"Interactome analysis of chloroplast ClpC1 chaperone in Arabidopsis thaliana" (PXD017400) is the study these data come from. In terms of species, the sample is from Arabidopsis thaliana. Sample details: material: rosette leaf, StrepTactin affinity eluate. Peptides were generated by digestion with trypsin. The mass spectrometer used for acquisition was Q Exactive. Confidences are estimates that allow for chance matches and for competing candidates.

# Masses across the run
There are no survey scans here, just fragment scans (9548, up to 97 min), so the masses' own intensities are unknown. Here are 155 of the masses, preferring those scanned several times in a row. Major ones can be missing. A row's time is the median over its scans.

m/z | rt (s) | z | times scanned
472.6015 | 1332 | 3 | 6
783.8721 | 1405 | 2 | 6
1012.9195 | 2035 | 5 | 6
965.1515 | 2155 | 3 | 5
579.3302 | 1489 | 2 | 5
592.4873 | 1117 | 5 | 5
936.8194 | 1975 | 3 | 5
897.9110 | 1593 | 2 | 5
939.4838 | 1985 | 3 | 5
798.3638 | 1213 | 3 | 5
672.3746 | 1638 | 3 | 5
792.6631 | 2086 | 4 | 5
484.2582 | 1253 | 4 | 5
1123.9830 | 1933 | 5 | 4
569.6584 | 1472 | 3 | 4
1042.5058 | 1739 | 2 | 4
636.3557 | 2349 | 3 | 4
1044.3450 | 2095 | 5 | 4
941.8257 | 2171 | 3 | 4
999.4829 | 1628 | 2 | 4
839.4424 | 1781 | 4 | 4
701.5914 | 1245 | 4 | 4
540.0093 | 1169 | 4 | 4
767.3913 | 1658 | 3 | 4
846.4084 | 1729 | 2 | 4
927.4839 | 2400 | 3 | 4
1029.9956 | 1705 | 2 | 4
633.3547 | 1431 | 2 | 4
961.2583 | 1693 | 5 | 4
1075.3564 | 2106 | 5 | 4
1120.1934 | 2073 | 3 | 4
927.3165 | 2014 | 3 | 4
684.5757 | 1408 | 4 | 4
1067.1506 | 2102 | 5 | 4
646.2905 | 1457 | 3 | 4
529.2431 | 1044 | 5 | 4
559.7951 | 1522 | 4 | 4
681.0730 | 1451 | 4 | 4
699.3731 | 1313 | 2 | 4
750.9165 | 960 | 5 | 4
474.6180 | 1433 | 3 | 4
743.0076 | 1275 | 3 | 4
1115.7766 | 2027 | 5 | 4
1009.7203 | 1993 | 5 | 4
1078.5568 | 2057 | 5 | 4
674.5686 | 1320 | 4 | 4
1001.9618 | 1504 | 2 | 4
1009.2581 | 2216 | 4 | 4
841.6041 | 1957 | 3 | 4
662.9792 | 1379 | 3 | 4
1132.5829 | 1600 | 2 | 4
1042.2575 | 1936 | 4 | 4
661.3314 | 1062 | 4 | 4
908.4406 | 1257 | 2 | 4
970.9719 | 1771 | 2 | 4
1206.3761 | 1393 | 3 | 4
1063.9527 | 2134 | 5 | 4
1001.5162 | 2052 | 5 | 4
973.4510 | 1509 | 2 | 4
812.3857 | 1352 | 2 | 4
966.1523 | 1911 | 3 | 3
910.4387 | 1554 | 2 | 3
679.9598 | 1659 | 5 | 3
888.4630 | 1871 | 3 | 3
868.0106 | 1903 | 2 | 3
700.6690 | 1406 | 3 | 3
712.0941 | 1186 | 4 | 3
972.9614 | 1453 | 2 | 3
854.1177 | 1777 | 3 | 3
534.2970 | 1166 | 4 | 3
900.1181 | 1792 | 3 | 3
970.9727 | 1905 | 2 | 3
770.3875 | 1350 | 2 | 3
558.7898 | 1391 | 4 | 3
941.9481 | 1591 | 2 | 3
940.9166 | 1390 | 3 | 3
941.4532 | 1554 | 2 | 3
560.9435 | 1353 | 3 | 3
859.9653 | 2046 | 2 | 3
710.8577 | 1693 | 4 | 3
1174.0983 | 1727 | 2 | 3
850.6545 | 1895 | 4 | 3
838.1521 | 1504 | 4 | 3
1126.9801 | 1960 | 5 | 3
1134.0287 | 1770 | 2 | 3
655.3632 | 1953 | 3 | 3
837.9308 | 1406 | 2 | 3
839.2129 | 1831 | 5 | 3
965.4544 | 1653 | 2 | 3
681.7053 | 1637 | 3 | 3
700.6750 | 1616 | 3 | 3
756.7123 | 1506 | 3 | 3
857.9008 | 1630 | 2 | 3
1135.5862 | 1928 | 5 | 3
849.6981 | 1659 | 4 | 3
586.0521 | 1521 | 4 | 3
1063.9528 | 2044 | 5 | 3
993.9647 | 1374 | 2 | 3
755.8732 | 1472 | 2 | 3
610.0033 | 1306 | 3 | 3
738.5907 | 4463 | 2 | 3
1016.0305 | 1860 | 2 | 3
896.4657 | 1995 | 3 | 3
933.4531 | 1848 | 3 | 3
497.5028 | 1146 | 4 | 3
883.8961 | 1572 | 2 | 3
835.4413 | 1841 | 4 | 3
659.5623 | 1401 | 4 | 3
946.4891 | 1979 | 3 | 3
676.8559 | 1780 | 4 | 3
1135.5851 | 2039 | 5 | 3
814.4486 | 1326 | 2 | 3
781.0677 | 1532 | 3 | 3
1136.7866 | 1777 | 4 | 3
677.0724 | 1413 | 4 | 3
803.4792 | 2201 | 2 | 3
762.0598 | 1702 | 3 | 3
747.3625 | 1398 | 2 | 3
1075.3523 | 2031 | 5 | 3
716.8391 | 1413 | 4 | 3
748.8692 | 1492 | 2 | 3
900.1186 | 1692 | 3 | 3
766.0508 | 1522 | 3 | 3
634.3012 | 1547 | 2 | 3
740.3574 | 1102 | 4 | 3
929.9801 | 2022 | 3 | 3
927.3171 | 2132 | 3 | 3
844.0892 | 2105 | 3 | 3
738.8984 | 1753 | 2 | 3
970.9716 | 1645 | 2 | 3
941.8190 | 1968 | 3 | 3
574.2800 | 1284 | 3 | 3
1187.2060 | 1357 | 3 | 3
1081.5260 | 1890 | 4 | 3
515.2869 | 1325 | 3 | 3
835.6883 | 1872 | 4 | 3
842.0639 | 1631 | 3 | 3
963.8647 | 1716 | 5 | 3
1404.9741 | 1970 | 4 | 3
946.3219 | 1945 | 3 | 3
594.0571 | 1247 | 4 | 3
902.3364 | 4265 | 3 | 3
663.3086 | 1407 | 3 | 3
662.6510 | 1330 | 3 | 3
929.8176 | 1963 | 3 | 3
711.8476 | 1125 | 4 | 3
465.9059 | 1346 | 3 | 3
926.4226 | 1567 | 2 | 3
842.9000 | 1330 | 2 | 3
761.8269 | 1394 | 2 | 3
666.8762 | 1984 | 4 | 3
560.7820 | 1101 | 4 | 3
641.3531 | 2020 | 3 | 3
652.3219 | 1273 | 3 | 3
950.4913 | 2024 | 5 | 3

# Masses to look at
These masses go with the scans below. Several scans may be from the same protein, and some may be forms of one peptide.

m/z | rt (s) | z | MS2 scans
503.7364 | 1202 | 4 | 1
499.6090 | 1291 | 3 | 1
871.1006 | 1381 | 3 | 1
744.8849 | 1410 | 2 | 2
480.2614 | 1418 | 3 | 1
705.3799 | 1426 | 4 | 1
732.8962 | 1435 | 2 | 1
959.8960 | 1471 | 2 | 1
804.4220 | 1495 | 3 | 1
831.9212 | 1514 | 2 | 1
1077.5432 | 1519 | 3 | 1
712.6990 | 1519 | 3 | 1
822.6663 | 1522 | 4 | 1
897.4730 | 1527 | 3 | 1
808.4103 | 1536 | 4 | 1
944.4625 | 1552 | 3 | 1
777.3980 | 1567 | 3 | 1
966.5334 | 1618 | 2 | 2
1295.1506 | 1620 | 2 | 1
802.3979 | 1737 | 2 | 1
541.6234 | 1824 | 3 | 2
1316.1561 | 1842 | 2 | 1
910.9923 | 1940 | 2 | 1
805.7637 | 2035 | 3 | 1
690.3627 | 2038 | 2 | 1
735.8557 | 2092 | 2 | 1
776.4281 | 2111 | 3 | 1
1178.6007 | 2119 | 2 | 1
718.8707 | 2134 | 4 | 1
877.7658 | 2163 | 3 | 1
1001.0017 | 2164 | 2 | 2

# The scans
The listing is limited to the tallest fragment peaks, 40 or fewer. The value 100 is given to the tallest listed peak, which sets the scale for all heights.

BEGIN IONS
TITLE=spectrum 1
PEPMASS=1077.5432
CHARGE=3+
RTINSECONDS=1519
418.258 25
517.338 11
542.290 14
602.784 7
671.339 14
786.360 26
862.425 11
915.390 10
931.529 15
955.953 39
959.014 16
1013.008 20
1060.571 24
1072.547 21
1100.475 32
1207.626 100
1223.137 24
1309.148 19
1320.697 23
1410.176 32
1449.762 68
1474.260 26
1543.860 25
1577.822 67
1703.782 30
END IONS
Assigned peaks: {"y4": 418.258, "y5": 517.338, "y9": 931.529, "y10": 1060.571, "y11": 1207.626, "y12": 1320.697, "y13": 1449.762, "y14": 1577.822, "y24^2": 1223.137, "b5": 542.290, "b6": 671.339, "b7": 786.360, "b11": 1100.475, "b19^2": 955.953}
Ranked matches:
  GNIKEEDGAADSKPAAVQEIFESNNVVALSK	90%
Source protein: 5'-adenylylsulfate reductase 2, chloroplastic (APR2, P92981)

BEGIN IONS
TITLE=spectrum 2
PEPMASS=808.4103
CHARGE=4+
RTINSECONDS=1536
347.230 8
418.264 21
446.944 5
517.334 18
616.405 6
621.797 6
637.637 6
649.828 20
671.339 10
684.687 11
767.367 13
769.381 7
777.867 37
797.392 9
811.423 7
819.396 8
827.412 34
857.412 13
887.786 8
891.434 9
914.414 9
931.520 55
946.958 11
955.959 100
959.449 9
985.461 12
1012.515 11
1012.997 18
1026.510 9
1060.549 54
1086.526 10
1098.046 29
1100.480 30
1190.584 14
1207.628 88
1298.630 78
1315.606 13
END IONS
The same neutral mass as scan 1, at another charge and at about the same time. Shared peaks include scan 1's b6, b11, b19^2, y4, y5, y9, y10 and y11.
Assigned peaks: {"y3": 347.230, "y4": 418.264, "y5": 517.334, "y6": 616.405, "y9": 931.520, "y10": 1060.549, "y11": 1207.628, "b6": 671.339, "b9": 914.414, "b10": 985.461, "b11": 1100.480, "b13": 1315.606, "b16^2": 777.867, "b17^2": 827.412, "b18^2": 891.434, "b19^2": 955.959, "b19^3": 637.637, "b20^2": 1012.515, "b22^3": 767.367, "y11-NH3": 1190.584, "b19-H2O^2": 946.958}
Ranked matches:
  GNIKEEDGAADSKPAAVQEIFESNNVVALSK	99%
Source protein: 5'-adenylylsulfate reductase 2, chloroplastic (APR2, P92981)

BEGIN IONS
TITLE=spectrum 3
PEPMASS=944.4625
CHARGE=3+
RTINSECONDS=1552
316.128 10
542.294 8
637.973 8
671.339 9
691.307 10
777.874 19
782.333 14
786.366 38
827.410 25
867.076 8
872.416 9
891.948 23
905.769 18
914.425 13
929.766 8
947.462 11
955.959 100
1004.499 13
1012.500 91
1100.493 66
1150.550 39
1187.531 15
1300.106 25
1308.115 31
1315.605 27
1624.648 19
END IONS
Relative to scan 1, this peptide measures about 399.24 Da lighter. The peaks in common include scan 1's b5, b6, b7, b11 and b19^2.
Assigned peaks: {"b5": 542.294, "b6": 671.339, "b7": 786.366, "b9": 914.425, "b11": 1100.493, "b12": 1187.531, "b13": 1315.605, "b16^2": 777.874, "b17^2": 827.410, "b19^2": 955.959, "b20^2": 1012.500, "b22^2": 1150.550, "b25^2": 1308.115, "int(SNN)": 316.128}
Ranked matches:
  GNIKEEDGAADSKPAAVQEIFESNNVV	99%
Source protein: 5'-adenylylsulfate reductase 2, chloroplastic (APR2, P92981)

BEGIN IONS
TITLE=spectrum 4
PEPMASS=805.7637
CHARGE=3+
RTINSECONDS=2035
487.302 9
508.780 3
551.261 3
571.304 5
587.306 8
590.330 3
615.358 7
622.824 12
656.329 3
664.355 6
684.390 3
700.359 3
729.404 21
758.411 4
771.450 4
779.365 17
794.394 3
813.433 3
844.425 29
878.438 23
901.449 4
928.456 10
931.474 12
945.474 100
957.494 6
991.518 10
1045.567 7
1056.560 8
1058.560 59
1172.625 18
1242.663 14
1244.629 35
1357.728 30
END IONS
Assigned peaks: {"y4": 487.302, "y5": 615.358, "y6": 729.404, "y7": 844.425, "y8": 945.474, "y9": 1058.560, "y11": 1242.663, "b9": 931.474, "b11^2": 587.306, "b12": 1244.629, "b12^2": 622.824, "b13": 1357.728, "y8-NH3": 928.456, "b7-H2O": 656.329}
Ranked matches:
  TSVSGLEKELEALITDNQIQAR	90%
Source protein: COP9 signalosome complex subunit 1 (CSN1, P45432)

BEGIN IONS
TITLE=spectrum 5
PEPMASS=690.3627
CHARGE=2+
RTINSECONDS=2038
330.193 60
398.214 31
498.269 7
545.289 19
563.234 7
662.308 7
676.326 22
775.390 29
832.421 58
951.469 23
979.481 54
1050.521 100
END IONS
Assigned peaks: {"b3": 398.214, "b4": 545.289, "b5": 676.326, "b6": 775.390, "b7": 832.421, "b8": 979.481, "b9": 1050.521}
Ranked matches:
  LHFFMVGFAPLT	99%
Source protein: Tubulin beta-4 chain (TUBB4, P24636) (or a close relative)

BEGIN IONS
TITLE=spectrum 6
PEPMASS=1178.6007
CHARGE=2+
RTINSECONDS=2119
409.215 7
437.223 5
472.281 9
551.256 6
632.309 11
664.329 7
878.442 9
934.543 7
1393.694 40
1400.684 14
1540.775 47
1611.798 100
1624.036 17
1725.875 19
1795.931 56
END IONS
Assigned peaks: {"y3": 409.215, "y8": 934.543, "y13": 1393.694, "y14": 1540.775, "y15": 1611.798, "y17": 1795.931, "b6": 632.309}
Ranked matches:
  FGDQIAIAFSGAEDVALIEYAR	90%
Source protein: 5'-adenylylsulfate reductase 2, chloroplastic (APR2, P92981)

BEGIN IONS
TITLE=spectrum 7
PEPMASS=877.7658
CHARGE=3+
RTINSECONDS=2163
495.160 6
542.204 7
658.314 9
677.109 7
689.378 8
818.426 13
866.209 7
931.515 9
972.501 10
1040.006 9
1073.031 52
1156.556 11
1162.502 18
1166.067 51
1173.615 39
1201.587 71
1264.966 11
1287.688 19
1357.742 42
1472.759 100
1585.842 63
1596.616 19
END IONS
Assigned peaks: {"y6": 689.378, "y7": 818.426, "y8": 931.515, "y10": 1173.615, "y12": 1357.742, "y13": 1472.759, "y14": 1585.842, "y19^2": 1073.031, "y20^2": 1166.067, "y21^2": 1201.587}
Ranked matches:
  TQAWSDEDLLDALNQLEEGLKDK	90%
Source protein: V-type proton ATPase subunit H (VHA-H, Q9LX65)

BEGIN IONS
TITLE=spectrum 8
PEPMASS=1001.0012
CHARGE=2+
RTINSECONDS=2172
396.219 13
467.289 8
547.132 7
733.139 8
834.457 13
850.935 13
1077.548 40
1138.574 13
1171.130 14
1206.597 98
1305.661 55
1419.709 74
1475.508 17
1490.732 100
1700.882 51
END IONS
Assigned peaks: {"y6": 834.457, "y9": 1077.548, "y10": 1206.597, "y11": 1305.661, "y12": 1419.709, "y13": 1490.732, "y15": 1700.882, "y15^2": 850.935}
Ranked matches:
  WNPLANVEGADVWNFLR	90%
Source protein: 5'-adenylylsulfate reductase 2, chloroplastic (APR2, P92981)

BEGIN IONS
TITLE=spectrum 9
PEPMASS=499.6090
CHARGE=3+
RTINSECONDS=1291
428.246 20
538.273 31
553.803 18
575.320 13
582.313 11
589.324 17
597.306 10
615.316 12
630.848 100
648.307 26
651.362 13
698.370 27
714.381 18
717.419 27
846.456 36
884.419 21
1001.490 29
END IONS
Assigned peaks: {"y5": 589.324, "y6": 717.419, "y7": 846.456, "y9^2": 553.803, "y10^2": 582.313, "y11^2": 630.848, "b5": 538.273, "b6": 651.362}
Ranked matches:
  HVPGFIEKAEELK	99%
Source protein: Peroxiredoxin-2B (PRXIIB, Q9XEX2)

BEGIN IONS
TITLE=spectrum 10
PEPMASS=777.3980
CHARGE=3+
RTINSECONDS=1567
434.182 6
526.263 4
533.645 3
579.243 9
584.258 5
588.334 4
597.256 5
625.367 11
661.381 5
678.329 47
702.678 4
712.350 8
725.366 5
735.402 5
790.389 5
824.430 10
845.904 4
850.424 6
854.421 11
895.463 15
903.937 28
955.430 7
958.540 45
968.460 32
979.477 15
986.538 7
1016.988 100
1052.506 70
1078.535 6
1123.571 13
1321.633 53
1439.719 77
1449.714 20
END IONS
Assigned peaks: {"y5": 588.334, "y6": 735.402, "y7": 850.424, "y8": 979.477, "y9": 1078.535, "y12": 1321.633, "y13": 1449.714, "y13^2": 725.366, "y15^2": 854.421, "y16^2": 903.937, "y17^2": 968.460, "y18^2": 1016.988, "y18^3": 678.329, "y19^2": 1052.506, "y15-NH3^2": 845.904, "int(PEVEE)": 584.258, "int(PEVEEK)": 712.350}
Ranked matches:
  LIAPEVEEKGGEVEDFEQLAK	99%
Source protein: 5'-adenylylsulfate reductase 2, chloroplastic (APR2, P92981)

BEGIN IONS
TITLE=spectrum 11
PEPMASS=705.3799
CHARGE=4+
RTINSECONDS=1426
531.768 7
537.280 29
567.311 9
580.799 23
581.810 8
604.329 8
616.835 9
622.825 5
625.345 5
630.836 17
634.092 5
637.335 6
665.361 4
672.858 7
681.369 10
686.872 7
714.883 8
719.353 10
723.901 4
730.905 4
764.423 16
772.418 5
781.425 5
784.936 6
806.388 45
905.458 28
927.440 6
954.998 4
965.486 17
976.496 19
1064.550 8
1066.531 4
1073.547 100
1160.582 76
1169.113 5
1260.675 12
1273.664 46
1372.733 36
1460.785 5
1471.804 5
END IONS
Assigned peaks: {"y5": 604.329, "y6": 719.353, "y7": 806.388, "y8": 905.458, "y9": 976.496, "y10": 1073.547, "y10^2": 537.280, "y11": 1160.582, "y11^2": 580.799, "y12": 1273.664, "y12^2": 637.335, "y13": 1372.733, "y13^2": 686.872, "y14": 1471.804, "y15^2": 784.936, "y18^2": 954.998, "y21^2": 1169.113, "y23^4": 634.092, "b13^2": 723.901, "b12-H2O^2": 665.361, "b13-H2O^2": 714.883, "int(PVNWK)": 625.345}
Ranked matches:
  IATPVNWKPDQPVVISPAVSDEEAKK	99%
Source protein: 1-Cys peroxiredoxin PER1 (PER1, O04005)

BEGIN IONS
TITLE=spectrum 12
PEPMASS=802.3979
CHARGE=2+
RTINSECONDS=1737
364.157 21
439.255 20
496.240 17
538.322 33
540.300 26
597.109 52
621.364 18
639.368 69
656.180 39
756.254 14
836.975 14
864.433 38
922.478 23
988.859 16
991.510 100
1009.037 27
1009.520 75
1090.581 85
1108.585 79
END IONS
Assigned peaks: {"b5": 538.322, "b6": 639.368, "b9": 922.478, "b10": 1009.520, "b11": 1108.585, "b6-H2O": 621.364, "b10-H2O": 991.510, "b11-H2O": 1090.581, "int(PVLE)": 439.255, "int(PVLET)": 540.300}
Ranked matches:
  VPVLETPEGSVFESN	85%
  another sequence or form	15%
Source protein: Probable elongation factor 1-gamma 1 (At1g09640, O04487)

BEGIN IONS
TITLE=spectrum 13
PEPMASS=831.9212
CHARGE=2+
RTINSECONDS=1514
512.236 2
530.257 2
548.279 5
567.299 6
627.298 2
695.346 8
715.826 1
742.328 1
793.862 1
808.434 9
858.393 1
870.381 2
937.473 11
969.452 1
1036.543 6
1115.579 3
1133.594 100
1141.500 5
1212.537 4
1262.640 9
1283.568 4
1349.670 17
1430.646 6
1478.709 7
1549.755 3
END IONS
Assigned peaks: {"y5": 548.279, "y6": 695.346, "y7": 808.434, "y8": 937.473, "y9": 1036.543, "y10": 1133.594, "y10^2": 567.299, "y11": 1262.640, "y12": 1349.670, "y13": 1478.709, "y14": 1549.755, "b6": 627.298, "b5-H2O": 512.236}
Ranked matches:
  IAESEPVELFSSAQR	99%
Source protein: SEED MATURATION PROTEIN 1 (SMP1, Q9LE44)
Looks chimeric with: EGTSNTSVEGVFAAGDVQDHEWR, 3+, precursor 831.04. Ions: y5 742.328, y6 870.381, y7 969.452, y9 1141.500, y10 1212.537, y12 1430.646

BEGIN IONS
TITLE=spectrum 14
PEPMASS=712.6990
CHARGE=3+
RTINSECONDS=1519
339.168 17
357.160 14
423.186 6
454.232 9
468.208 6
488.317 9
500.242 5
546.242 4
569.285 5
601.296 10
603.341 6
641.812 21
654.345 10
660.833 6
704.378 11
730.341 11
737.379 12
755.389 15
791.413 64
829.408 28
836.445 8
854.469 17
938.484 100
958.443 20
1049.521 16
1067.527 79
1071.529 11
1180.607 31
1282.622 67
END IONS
Assigned peaks: {"y4": 500.242, "y5": 601.296, "y6": 730.341, "y7": 829.408, "y8": 958.443, "y9": 1071.529, "y11": 1282.622, "y11^2": 641.812, "b7": 654.345, "b8": 755.389, "b9": 854.469, "y6-NH3^2": 357.160, "b8-H2O": 737.379, "b9-H2O": 836.445, "int(PNLE)": 454.232}
Ranked matches:
  PGITLGDTVPNLEVETTHDK	90%
Source protein: 1-Cys peroxiredoxin PER1 (PER1, O04005)

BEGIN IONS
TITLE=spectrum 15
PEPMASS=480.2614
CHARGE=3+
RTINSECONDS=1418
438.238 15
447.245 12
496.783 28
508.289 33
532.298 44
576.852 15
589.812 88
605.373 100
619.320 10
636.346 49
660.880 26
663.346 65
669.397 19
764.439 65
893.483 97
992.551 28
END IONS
Assigned peaks: {"y4": 508.289, "y5": 636.346, "y6": 764.439, "y7": 893.483, "y7^2": 447.245, "y8": 992.551, "y8^2": 496.783, "y9^2": 532.298, "y10^2": 589.812, "y11^2": 663.346, "y5-NH3": 619.320, "y7-H2O^2": 438.238}
Ranked matches:
  LFDAVEKQYGIR	99%
Source protein: 5'-adenylylsulfate reductase 2, chloroplastic (APR2, P92981)

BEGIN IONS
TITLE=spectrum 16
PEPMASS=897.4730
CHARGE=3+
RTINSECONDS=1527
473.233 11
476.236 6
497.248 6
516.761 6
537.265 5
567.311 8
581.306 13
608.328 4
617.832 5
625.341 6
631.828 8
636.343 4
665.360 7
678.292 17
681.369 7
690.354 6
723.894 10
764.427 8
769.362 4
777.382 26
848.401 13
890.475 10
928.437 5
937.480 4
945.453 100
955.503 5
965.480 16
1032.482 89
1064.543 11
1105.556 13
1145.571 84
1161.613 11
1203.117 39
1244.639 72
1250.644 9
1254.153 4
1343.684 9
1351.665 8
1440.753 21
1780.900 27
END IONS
Compared with scan 11, this peptide measures about 128.09 Da lighter. Shared peaks include scan 11's b13^2. Shifted by that mass, divided by the ion's charge: that scan's y5 to 476.236 (y4 here), y7 to 678.292 (y6 here), y9 to 848.401 (y8 here), y10 to 945.453 (y9 here), y10^2 to 473.233 (y9^2 here).
Assigned peaks: {"y4": 476.236, "y6": 678.292, "y8": 848.401, "y9": 945.453, "y9^2": 473.233, "y10": 1032.482, "y11": 1145.571, "y12": 1244.639, "y13": 1343.684, "y14": 1440.753, "y17": 1780.900, "y22^2": 1203.117, "b11": 1250.644, "b13^2": 723.894, "y9-NH3": 928.437, "b10-NH3": 1105.556, "b12-H2O^2": 665.360, "b14-H2O^2": 764.427, "int(PVNW)": 497.248, "int(PDQPV)": 537.265}
Ranked matches:
  IATPVNWKPDQPVVISPAVSDEEAK	90%
Source protein: 1-Cys peroxiredoxin PER1 (PER1, O04005)

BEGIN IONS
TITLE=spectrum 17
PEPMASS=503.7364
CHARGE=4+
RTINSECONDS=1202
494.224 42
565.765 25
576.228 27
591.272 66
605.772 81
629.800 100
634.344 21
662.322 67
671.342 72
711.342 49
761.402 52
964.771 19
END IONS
Assigned peaks: no assignments
Ranked matches: unknown

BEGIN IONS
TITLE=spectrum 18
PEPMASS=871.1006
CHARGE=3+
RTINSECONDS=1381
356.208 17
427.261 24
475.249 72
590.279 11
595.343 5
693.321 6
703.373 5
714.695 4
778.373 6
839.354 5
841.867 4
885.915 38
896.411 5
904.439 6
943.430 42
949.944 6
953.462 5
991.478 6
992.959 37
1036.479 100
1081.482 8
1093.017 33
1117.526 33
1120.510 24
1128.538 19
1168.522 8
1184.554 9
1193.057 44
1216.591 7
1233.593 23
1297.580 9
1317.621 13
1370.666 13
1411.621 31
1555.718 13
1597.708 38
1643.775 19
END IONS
Assigned peaks: {"y5": 475.249, "y6": 590.279, "y7": 703.373, "y9": 904.439, "y10": 991.478, "y11": 1120.510, "y12": 1233.593, "y13": 1370.666, "y15": 1555.718, "y15^2": 778.373, "y18^2": 885.915, "y19^2": 943.430, "y20^2": 992.959, "y21^2": 1036.479, "y22^2": 1093.017, "y23^2": 1128.538, "y24^2": 1193.057, "b4": 427.261, "y12-NH3": 1216.591, "y24-NH3^2": 1184.554}
Ranked matches:
  IIEALSVDGASGQHIESSNIDPSSGK	99%
Source protein: Ultraviolet-B receptor UVR8 (UVR8, Q9FN03)

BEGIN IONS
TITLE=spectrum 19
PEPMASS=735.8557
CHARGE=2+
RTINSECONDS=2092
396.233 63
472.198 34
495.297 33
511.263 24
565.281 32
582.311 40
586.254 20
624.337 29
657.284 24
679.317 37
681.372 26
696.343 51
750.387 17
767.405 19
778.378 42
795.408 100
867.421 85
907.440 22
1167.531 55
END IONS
Assigned peaks: {"b4": 511.263, "b6": 696.343, "b7": 795.408, "b11": 1167.531, "b5-NH3": 565.281, "b6-NH3": 679.317, "b7-NH3": 778.378, "b8-NH3": 907.440}
Ranked matches:
  WNPLANVEGADVW	90%
Source protein: 5'-adenylylsulfate reductase 2, chloroplastic (APR2, P92981)

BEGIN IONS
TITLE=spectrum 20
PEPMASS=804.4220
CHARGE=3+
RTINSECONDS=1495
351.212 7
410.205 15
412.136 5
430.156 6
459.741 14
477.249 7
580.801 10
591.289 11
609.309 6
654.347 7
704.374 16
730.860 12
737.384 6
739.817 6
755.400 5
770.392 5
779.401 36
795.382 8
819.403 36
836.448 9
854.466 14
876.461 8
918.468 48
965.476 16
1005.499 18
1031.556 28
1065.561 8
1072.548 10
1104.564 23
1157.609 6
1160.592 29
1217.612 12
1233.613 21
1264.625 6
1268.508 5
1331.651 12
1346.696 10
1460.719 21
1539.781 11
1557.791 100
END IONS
Against scan 14, this peptide measures about 275.17 Da heavier. Shared peaks include that scan's b7, b8 and b9. Moved by the same mass: that scan's y5 to 876.461 (y7 here), y6 to 1005.499 (y8 here), y7 to 1104.564 (y9 here), y8 to 1233.613 (y10 here), y9 to 1346.696 (y11 here).
Assigned peaks: {"y7": 876.461, "y8": 1005.499, "y9": 1104.564, "y10": 1233.613, "y11": 1346.696, "y13": 1557.791, "y13^2": 779.401, "y17^2": 965.476, "y19^2": 1072.548, "y21^2": 1157.609, "b7": 654.347, "b8": 755.400, "b9": 854.466, "b11": 1065.561, "y13-H2O": 1539.781, "y13-H2O^2": 770.392, "b8-H2O": 737.384, "b9-H2O": 836.448}
Ranked matches:
  PGITLGDTVPNLEVETTHDKFK	99%
Source protein: 1-Cys peroxiredoxin PER1 (PER1, O04005)

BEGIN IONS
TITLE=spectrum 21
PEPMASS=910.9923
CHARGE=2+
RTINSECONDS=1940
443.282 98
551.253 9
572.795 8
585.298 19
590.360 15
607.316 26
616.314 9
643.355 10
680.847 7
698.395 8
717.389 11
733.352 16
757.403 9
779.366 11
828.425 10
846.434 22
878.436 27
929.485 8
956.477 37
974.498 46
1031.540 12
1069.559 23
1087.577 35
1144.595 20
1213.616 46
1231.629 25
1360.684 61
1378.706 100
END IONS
Assigned peaks: {"y4": 443.282, "y5": 590.360, "b6": 733.352, "b7": 846.434, "b8": 974.498, "b9": 1087.577, "b10": 1144.595, "b10^2": 572.795, "b11": 1231.629, "b11^2": 616.314, "b12": 1378.706, "b7-H2O": 828.425, "b8-H2O": 956.477, "b9-H2O": 1069.559, "b11-H2O": 1213.616, "b11-H2O^2": 607.316, "b12-H2O": 1360.684, "b12-H2O^2": 680.847}
Ranked matches:
  EFAKQELQLGSFPTIL	90%
Source protein: 5'-adenylylsulfate reductase 2, chloroplastic (APR2, P92981) (or a close relative)

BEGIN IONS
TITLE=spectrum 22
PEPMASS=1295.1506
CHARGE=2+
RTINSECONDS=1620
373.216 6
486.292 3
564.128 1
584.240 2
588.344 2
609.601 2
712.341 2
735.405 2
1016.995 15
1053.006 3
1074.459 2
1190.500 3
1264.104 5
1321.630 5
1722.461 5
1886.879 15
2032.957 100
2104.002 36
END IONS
Relative to scan 10, the neutral mass is about 259.11 Da heavier. Shared peaks include that scan's y5, y6, y12 and y18^2.
Assigned peaks: {"y5": 588.344, "y6": 735.405, "y12": 1321.630, "y18": 2032.957, "y18^2": 1016.995, "y19": 2104.002, "b5": 486.292}
Ranked matches:
  ASTLIAPEVEEKGGEVEDFEQLAK	60%
  another sequence or form	40%
Source protein: 5'-adenylylsulfate reductase 2, chloroplastic (APR2, P92981), if the peptide is right

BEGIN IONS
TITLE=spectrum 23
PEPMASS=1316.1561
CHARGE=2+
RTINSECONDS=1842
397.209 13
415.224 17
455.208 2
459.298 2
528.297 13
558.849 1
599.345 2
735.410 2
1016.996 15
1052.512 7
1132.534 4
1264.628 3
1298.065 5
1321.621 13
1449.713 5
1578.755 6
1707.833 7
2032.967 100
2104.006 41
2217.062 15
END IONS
Assigned peaks: {"y4": 459.298, "y6": 735.410, "y11": 1264.628, "y12": 1321.621, "y13": 1449.713, "y14": 1578.755, "y15": 1707.833, "y18": 2032.967, "y18^2": 1016.996, "y19": 2104.006, "y19^2": 1052.512, "y20": 2217.062, "b4": 415.224, "b5": 528.297, "b6": 599.345, "b4-H2O": 397.209}
Ranked matches:
  (+42.01)-ASTLIAPEVEEKGGEVEDFEQLAK	40%
  another sequence or form	60%
Source protein: 5'-adenylylsulfate reductase 2, chloroplastic (APR2, P92981), if the peptide is right

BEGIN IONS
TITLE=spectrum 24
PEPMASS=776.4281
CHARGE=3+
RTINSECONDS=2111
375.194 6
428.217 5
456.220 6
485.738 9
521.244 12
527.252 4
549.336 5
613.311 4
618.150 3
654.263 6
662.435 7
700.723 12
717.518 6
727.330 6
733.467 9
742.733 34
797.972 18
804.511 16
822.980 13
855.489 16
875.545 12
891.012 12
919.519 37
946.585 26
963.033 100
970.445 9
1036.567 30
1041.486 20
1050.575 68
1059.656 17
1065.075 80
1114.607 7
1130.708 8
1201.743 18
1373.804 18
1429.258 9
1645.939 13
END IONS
Assigned peaks: {"y5": 662.435, "y6": 733.467, "y7": 804.511, "y8": 875.545, "y9": 946.585, "y10": 1059.656, "y11": 1130.708, "y12": 1201.743, "y17^2": 822.980, "y22^2": 1050.575, "y22^3": 700.723}
Ranked matches:
  NIPGSDVAAETAAALAAAAIVFRK	90%
Source protein: Endoglucanase 17 (At4g02290, O81416)

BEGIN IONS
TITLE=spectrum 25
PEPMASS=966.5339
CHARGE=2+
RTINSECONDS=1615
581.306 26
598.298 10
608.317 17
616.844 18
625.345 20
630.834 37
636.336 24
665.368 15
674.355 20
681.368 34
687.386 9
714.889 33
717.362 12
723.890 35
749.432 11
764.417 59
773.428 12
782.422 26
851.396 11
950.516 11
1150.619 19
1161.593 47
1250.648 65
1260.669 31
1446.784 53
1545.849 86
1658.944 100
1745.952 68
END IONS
Assigned peaks: {"b7": 782.422, "b11": 1250.648, "b12^2": 674.355, "b13": 1446.784, "b13^2": 723.890, "b14": 1545.849, "b14^2": 773.428, "b15": 1658.944, "b16": 1745.952, "y13-NH3^2": 717.362, "b7-H2O": 764.417, "b13-H2O^2": 714.889, "int(PVNWK)": 625.345, "int(PDQPVV)": 636.336}
Ranked matches:
  IATPVNWKPDQPVVISPA	90%
Source protein: 1-Cys peroxiredoxin PER1 (PER1, O04005)

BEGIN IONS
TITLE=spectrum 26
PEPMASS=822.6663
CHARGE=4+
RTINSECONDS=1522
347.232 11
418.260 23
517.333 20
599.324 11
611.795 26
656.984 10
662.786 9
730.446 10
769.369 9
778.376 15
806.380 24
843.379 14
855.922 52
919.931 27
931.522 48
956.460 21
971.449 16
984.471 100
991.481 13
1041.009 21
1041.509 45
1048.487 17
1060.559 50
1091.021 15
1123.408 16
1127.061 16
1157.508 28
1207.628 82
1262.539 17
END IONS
Assigned peaks: {"y3": 347.232, "y4": 418.260, "y5": 517.333, "y7": 730.446, "y9": 931.522, "y10": 1060.559, "y11": 1207.628, "b5": 599.324, "b7": 843.379, "b9": 971.449, "b11": 1157.508, "b16^2": 806.380, "b17^2": 855.922, "b18^2": 919.931, "b19^2": 984.471, "b20^2": 1041.009, "b20^2+i": 1041.509}
Ranked matches:
  GNIK(+57.02)EEDGAADSKPAAVQEIFESNNVVALSK	35%
  GNIKE(+57.02)EDGAADSKPAAVQEIFESNNVVALSK	10%
  GNIKEE(+57.02)DGAADSKPAAVQEIFESNNVVALSK	10%
  (+57.02)-GNIKEEDGAADSKPAAVQEIFESNNVVALSK	5%
  another sequence or form	40%
Source protein: 5'-adenylylsulfate reductase 2, chloroplastic (APR2, P92981), if the peptide is right

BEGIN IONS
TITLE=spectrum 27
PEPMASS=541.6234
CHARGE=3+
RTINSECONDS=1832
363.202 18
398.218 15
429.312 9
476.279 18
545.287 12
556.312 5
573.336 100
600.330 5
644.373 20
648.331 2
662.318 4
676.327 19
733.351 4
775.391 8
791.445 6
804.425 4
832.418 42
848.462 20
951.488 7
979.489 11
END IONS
Relative to scan 5, this peptide measures about 243.14 Da heavier. Shared peaks include that scan's b3, b4, b5, b6, b7 and b8.
Assigned peaks: {"y3": 363.202, "y4": 476.279, "y5": 573.336, "y6": 644.373, "y7": 791.445, "y8": 848.462, "b3": 398.218, "b4": 545.287, "b5": 676.327, "b6": 775.391, "b7": 832.418, "b8": 979.489, "y5-NH3": 556.312, "a5": 648.331, "a7": 804.425, "a8": 951.488}
Ranked matches:
  LHFFMVGFAPLTSR	99%
Source protein: Tubulin beta-4 chain (TUBB4, P24636) (or a close relative)

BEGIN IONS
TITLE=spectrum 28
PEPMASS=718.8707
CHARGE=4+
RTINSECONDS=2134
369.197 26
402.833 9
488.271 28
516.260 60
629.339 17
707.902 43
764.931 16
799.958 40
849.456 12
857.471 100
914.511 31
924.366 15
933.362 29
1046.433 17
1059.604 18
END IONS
Assigned peaks: {"y9": 1059.604, "y12^2": 707.902, "y14^2": 799.958, "y15^2": 857.471, "b8": 933.362, "b9": 1046.433}
Ranked matches:
  TQAWSDEDLLDALNQLEEGLKDKIK	90%
Source protein: V-type proton ATPase subunit H (VHA-H, Q9LX65)

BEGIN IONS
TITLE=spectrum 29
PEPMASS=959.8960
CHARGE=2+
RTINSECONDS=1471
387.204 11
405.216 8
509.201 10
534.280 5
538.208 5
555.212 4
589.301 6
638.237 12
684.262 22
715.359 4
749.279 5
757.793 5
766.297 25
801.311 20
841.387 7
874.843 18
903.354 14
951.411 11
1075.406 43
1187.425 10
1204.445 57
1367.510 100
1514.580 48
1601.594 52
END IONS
Assigned peaks: {"y4": 638.237, "y5": 766.297, "y6": 903.354, "y8": 1075.406, "y8^2": 538.208, "y9": 1204.445, "y10": 1367.510, "y10^2": 684.262, "y11": 1514.580, "y11^2": 757.793, "y12": 1601.594, "y12^2": 801.311, "y13^2": 874.843, "b4": 405.216, "y5-NH3": 749.279, "y9-NH3": 1187.425, "b4-H2O": 387.204, "b5-H2O": 534.280, "int(FYED)": 555.212}
Ranked matches:
  GLFSFYEDGHQE(+14.02)C(+57.02)C(+57.02)R	45%
  GLFSFYEDGHQEC(+57.02)C(+57.02)R(+14.02)	45%
Source protein: 5'-adenylylsulfate reductase 2, chloroplastic (APR2, P92981) (or a close relative)

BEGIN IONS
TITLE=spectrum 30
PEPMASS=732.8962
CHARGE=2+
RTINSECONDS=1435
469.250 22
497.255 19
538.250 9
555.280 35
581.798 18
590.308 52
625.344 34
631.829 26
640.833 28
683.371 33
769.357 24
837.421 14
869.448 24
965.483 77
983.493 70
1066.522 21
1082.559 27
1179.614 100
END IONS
Assigned peaks: {"y5": 555.280, "y6": 683.371, "y7": 869.448, "y8": 983.493, "y9": 1082.559, "y10": 1179.614, "y10^2": 590.308, "y11^2": 640.833, "y5-NH3": 538.250, "y8-H2O": 965.483, "y10-NH3^2": 581.798, "y11-H2O^2": 631.829, "int(PVNWK)": 625.344}
Ranked matches:
  IATPVNWKPDQPV	99%
Source protein: 1-Cys peroxiredoxin PER1 (PER1, O04005)

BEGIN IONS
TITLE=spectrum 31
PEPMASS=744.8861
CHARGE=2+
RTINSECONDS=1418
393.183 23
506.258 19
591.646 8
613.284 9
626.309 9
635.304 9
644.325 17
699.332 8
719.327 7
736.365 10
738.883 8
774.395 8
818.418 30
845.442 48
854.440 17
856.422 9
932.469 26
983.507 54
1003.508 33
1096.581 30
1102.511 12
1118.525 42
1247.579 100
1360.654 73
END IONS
Assigned peaks: {"y3": 393.183, "y4": 506.258, "y5": 635.304, "y7": 845.442, "y8": 932.469, "y9": 1003.508, "y10": 1118.525, "y11": 1247.579, "y12": 1360.654, "b6": 644.325, "b9": 983.507, "b10": 1096.581, "b6-H2O": 626.309, "p-NH3^2": 736.365, "int(PLEIMD)": 699.332}
Ranked matches:
  KLEDASPLEIMDK	99%
Source protein: 5'-adenylylsulfate reductase 2, chloroplastic (APR2, P92981)

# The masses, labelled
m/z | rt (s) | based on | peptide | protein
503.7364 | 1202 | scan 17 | unassigned | -
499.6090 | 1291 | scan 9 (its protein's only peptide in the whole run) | HVPGFIEKAEELK | PRXIIB (rests on one peptide)
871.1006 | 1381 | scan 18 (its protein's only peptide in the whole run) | IIEALSVDGASGQHIESSNIDPSSGK | UVR8 (rests on one peptide)
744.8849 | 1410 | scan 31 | KLEDASPLEIMDK | APR2
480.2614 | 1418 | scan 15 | LFDAVEKQYGIR | APR2
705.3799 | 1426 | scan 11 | IATPVNWKPDQPVVISPAVSDEEAKK | PER1
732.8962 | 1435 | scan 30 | IATPVNWKPDQPV | PER1
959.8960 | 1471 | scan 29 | GLFSFYEDGHQE(+14.02)C(+57.02)C(+57.02)R (site uncertain) | APR2 (or a close relative)
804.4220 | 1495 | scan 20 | PGITLGDTVPNLEVETTHDKFK | PER1
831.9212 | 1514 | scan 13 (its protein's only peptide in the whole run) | IAESEPVELFSSAQR | SMP1 (rests on one peptide)
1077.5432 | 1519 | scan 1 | GNIKEEDGAADSKPAAVQEIFESNNVVALSK | APR2
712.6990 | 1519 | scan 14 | PGITLGDTVPNLEVETTHDK | PER1
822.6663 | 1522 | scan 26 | GNIK(+57.02)EEDGAADSKPAAVQEIFESNNVVALSK (only a guess) | APR2, if the peptide is right
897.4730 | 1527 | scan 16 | IATPVNWKPDQPVVISPAVSDEEAK | PER1
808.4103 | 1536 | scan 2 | GNIKEEDGAADSKPAAVQEIFESNNVVALSK | APR2
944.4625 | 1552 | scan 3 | GNIKEEDGAADSKPAAVQEIFESNNVV | APR2
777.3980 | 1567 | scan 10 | LIAPEVEEKGGEVEDFEQLAK | APR2
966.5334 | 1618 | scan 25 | IATPVNWKPDQPVVISPA | PER1
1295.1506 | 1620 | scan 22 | ASTLIAPEVEEKGGEVEDFEQLAK (uncertain) | APR2, if the peptide is right
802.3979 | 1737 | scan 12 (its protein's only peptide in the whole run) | VPVLETPEGSVFESN | At1g09640 (rests on one peptide)
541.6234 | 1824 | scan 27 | LHFFMVGFAPLTSR | TUBB4 (or a close relative)
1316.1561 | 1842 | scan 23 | (+42.01)-ASTLIAPEVEEKGGEVEDFEQLAK (only a guess) | APR2, if the peptide is right
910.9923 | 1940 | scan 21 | EFAKQELQLGSFPTIL | APR2 (or a close relative)
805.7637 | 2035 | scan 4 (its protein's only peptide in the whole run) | TSVSGLEKELEALITDNQIQAR | CSN1 (rests on one peptide)
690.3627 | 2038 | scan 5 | LHFFMVGFAPLT | TUBB4 (or a close relative)
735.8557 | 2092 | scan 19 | WNPLANVEGADVW | APR2
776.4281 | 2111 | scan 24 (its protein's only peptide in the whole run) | NIPGSDVAAETAAALAAAAIVFRK | At4g02290 (rests on one peptide)
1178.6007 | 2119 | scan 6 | FGDQIAIAFSGAEDVALIEYAR | APR2
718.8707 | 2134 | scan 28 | TQAWSDEDLLDALNQLEEGLKDKIK | VHA-H
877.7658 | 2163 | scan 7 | TQAWSDEDLLDALNQLEEGLKDK | VHA-H
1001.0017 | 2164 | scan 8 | WNPLANVEGADVWNFLR | APR2

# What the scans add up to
- Scans 1, 2, 3, 6, 8, 10, 15, 19, 21, 29 and 31: 10 peptides of 5'-adenylylsulfate reductase 2, chloroplastic (APR2, P92981). These scans cover residues 70-103, 108-129, 152-163, 182-196, 251-267, 319-349 and 409-424 of its 454 residues. 2 of the peptides could also come from a close relative. Scans 22, 23 and 26 may belong here too.
- Scans 5 and 27: 2 peptides of Tubulin beta-4 chain (TUBB4, P24636). These scans cover residues 263-276 of its 444 residues. Each could also come from a close relative.
- Scans 7 and 28: 2 peptides of V-type proton ATPase subunit H (VHA-H, Q9LX65). These scans cover residues 293-317 of its 441 residues.
- Scans 11, 14, 16, 20, 25 and 30: 6 peptides of 1-Cys peroxiredoxin PER1 (PER1, O04005). These scans cover residues 2-23 and 167-192 of its 216 residues.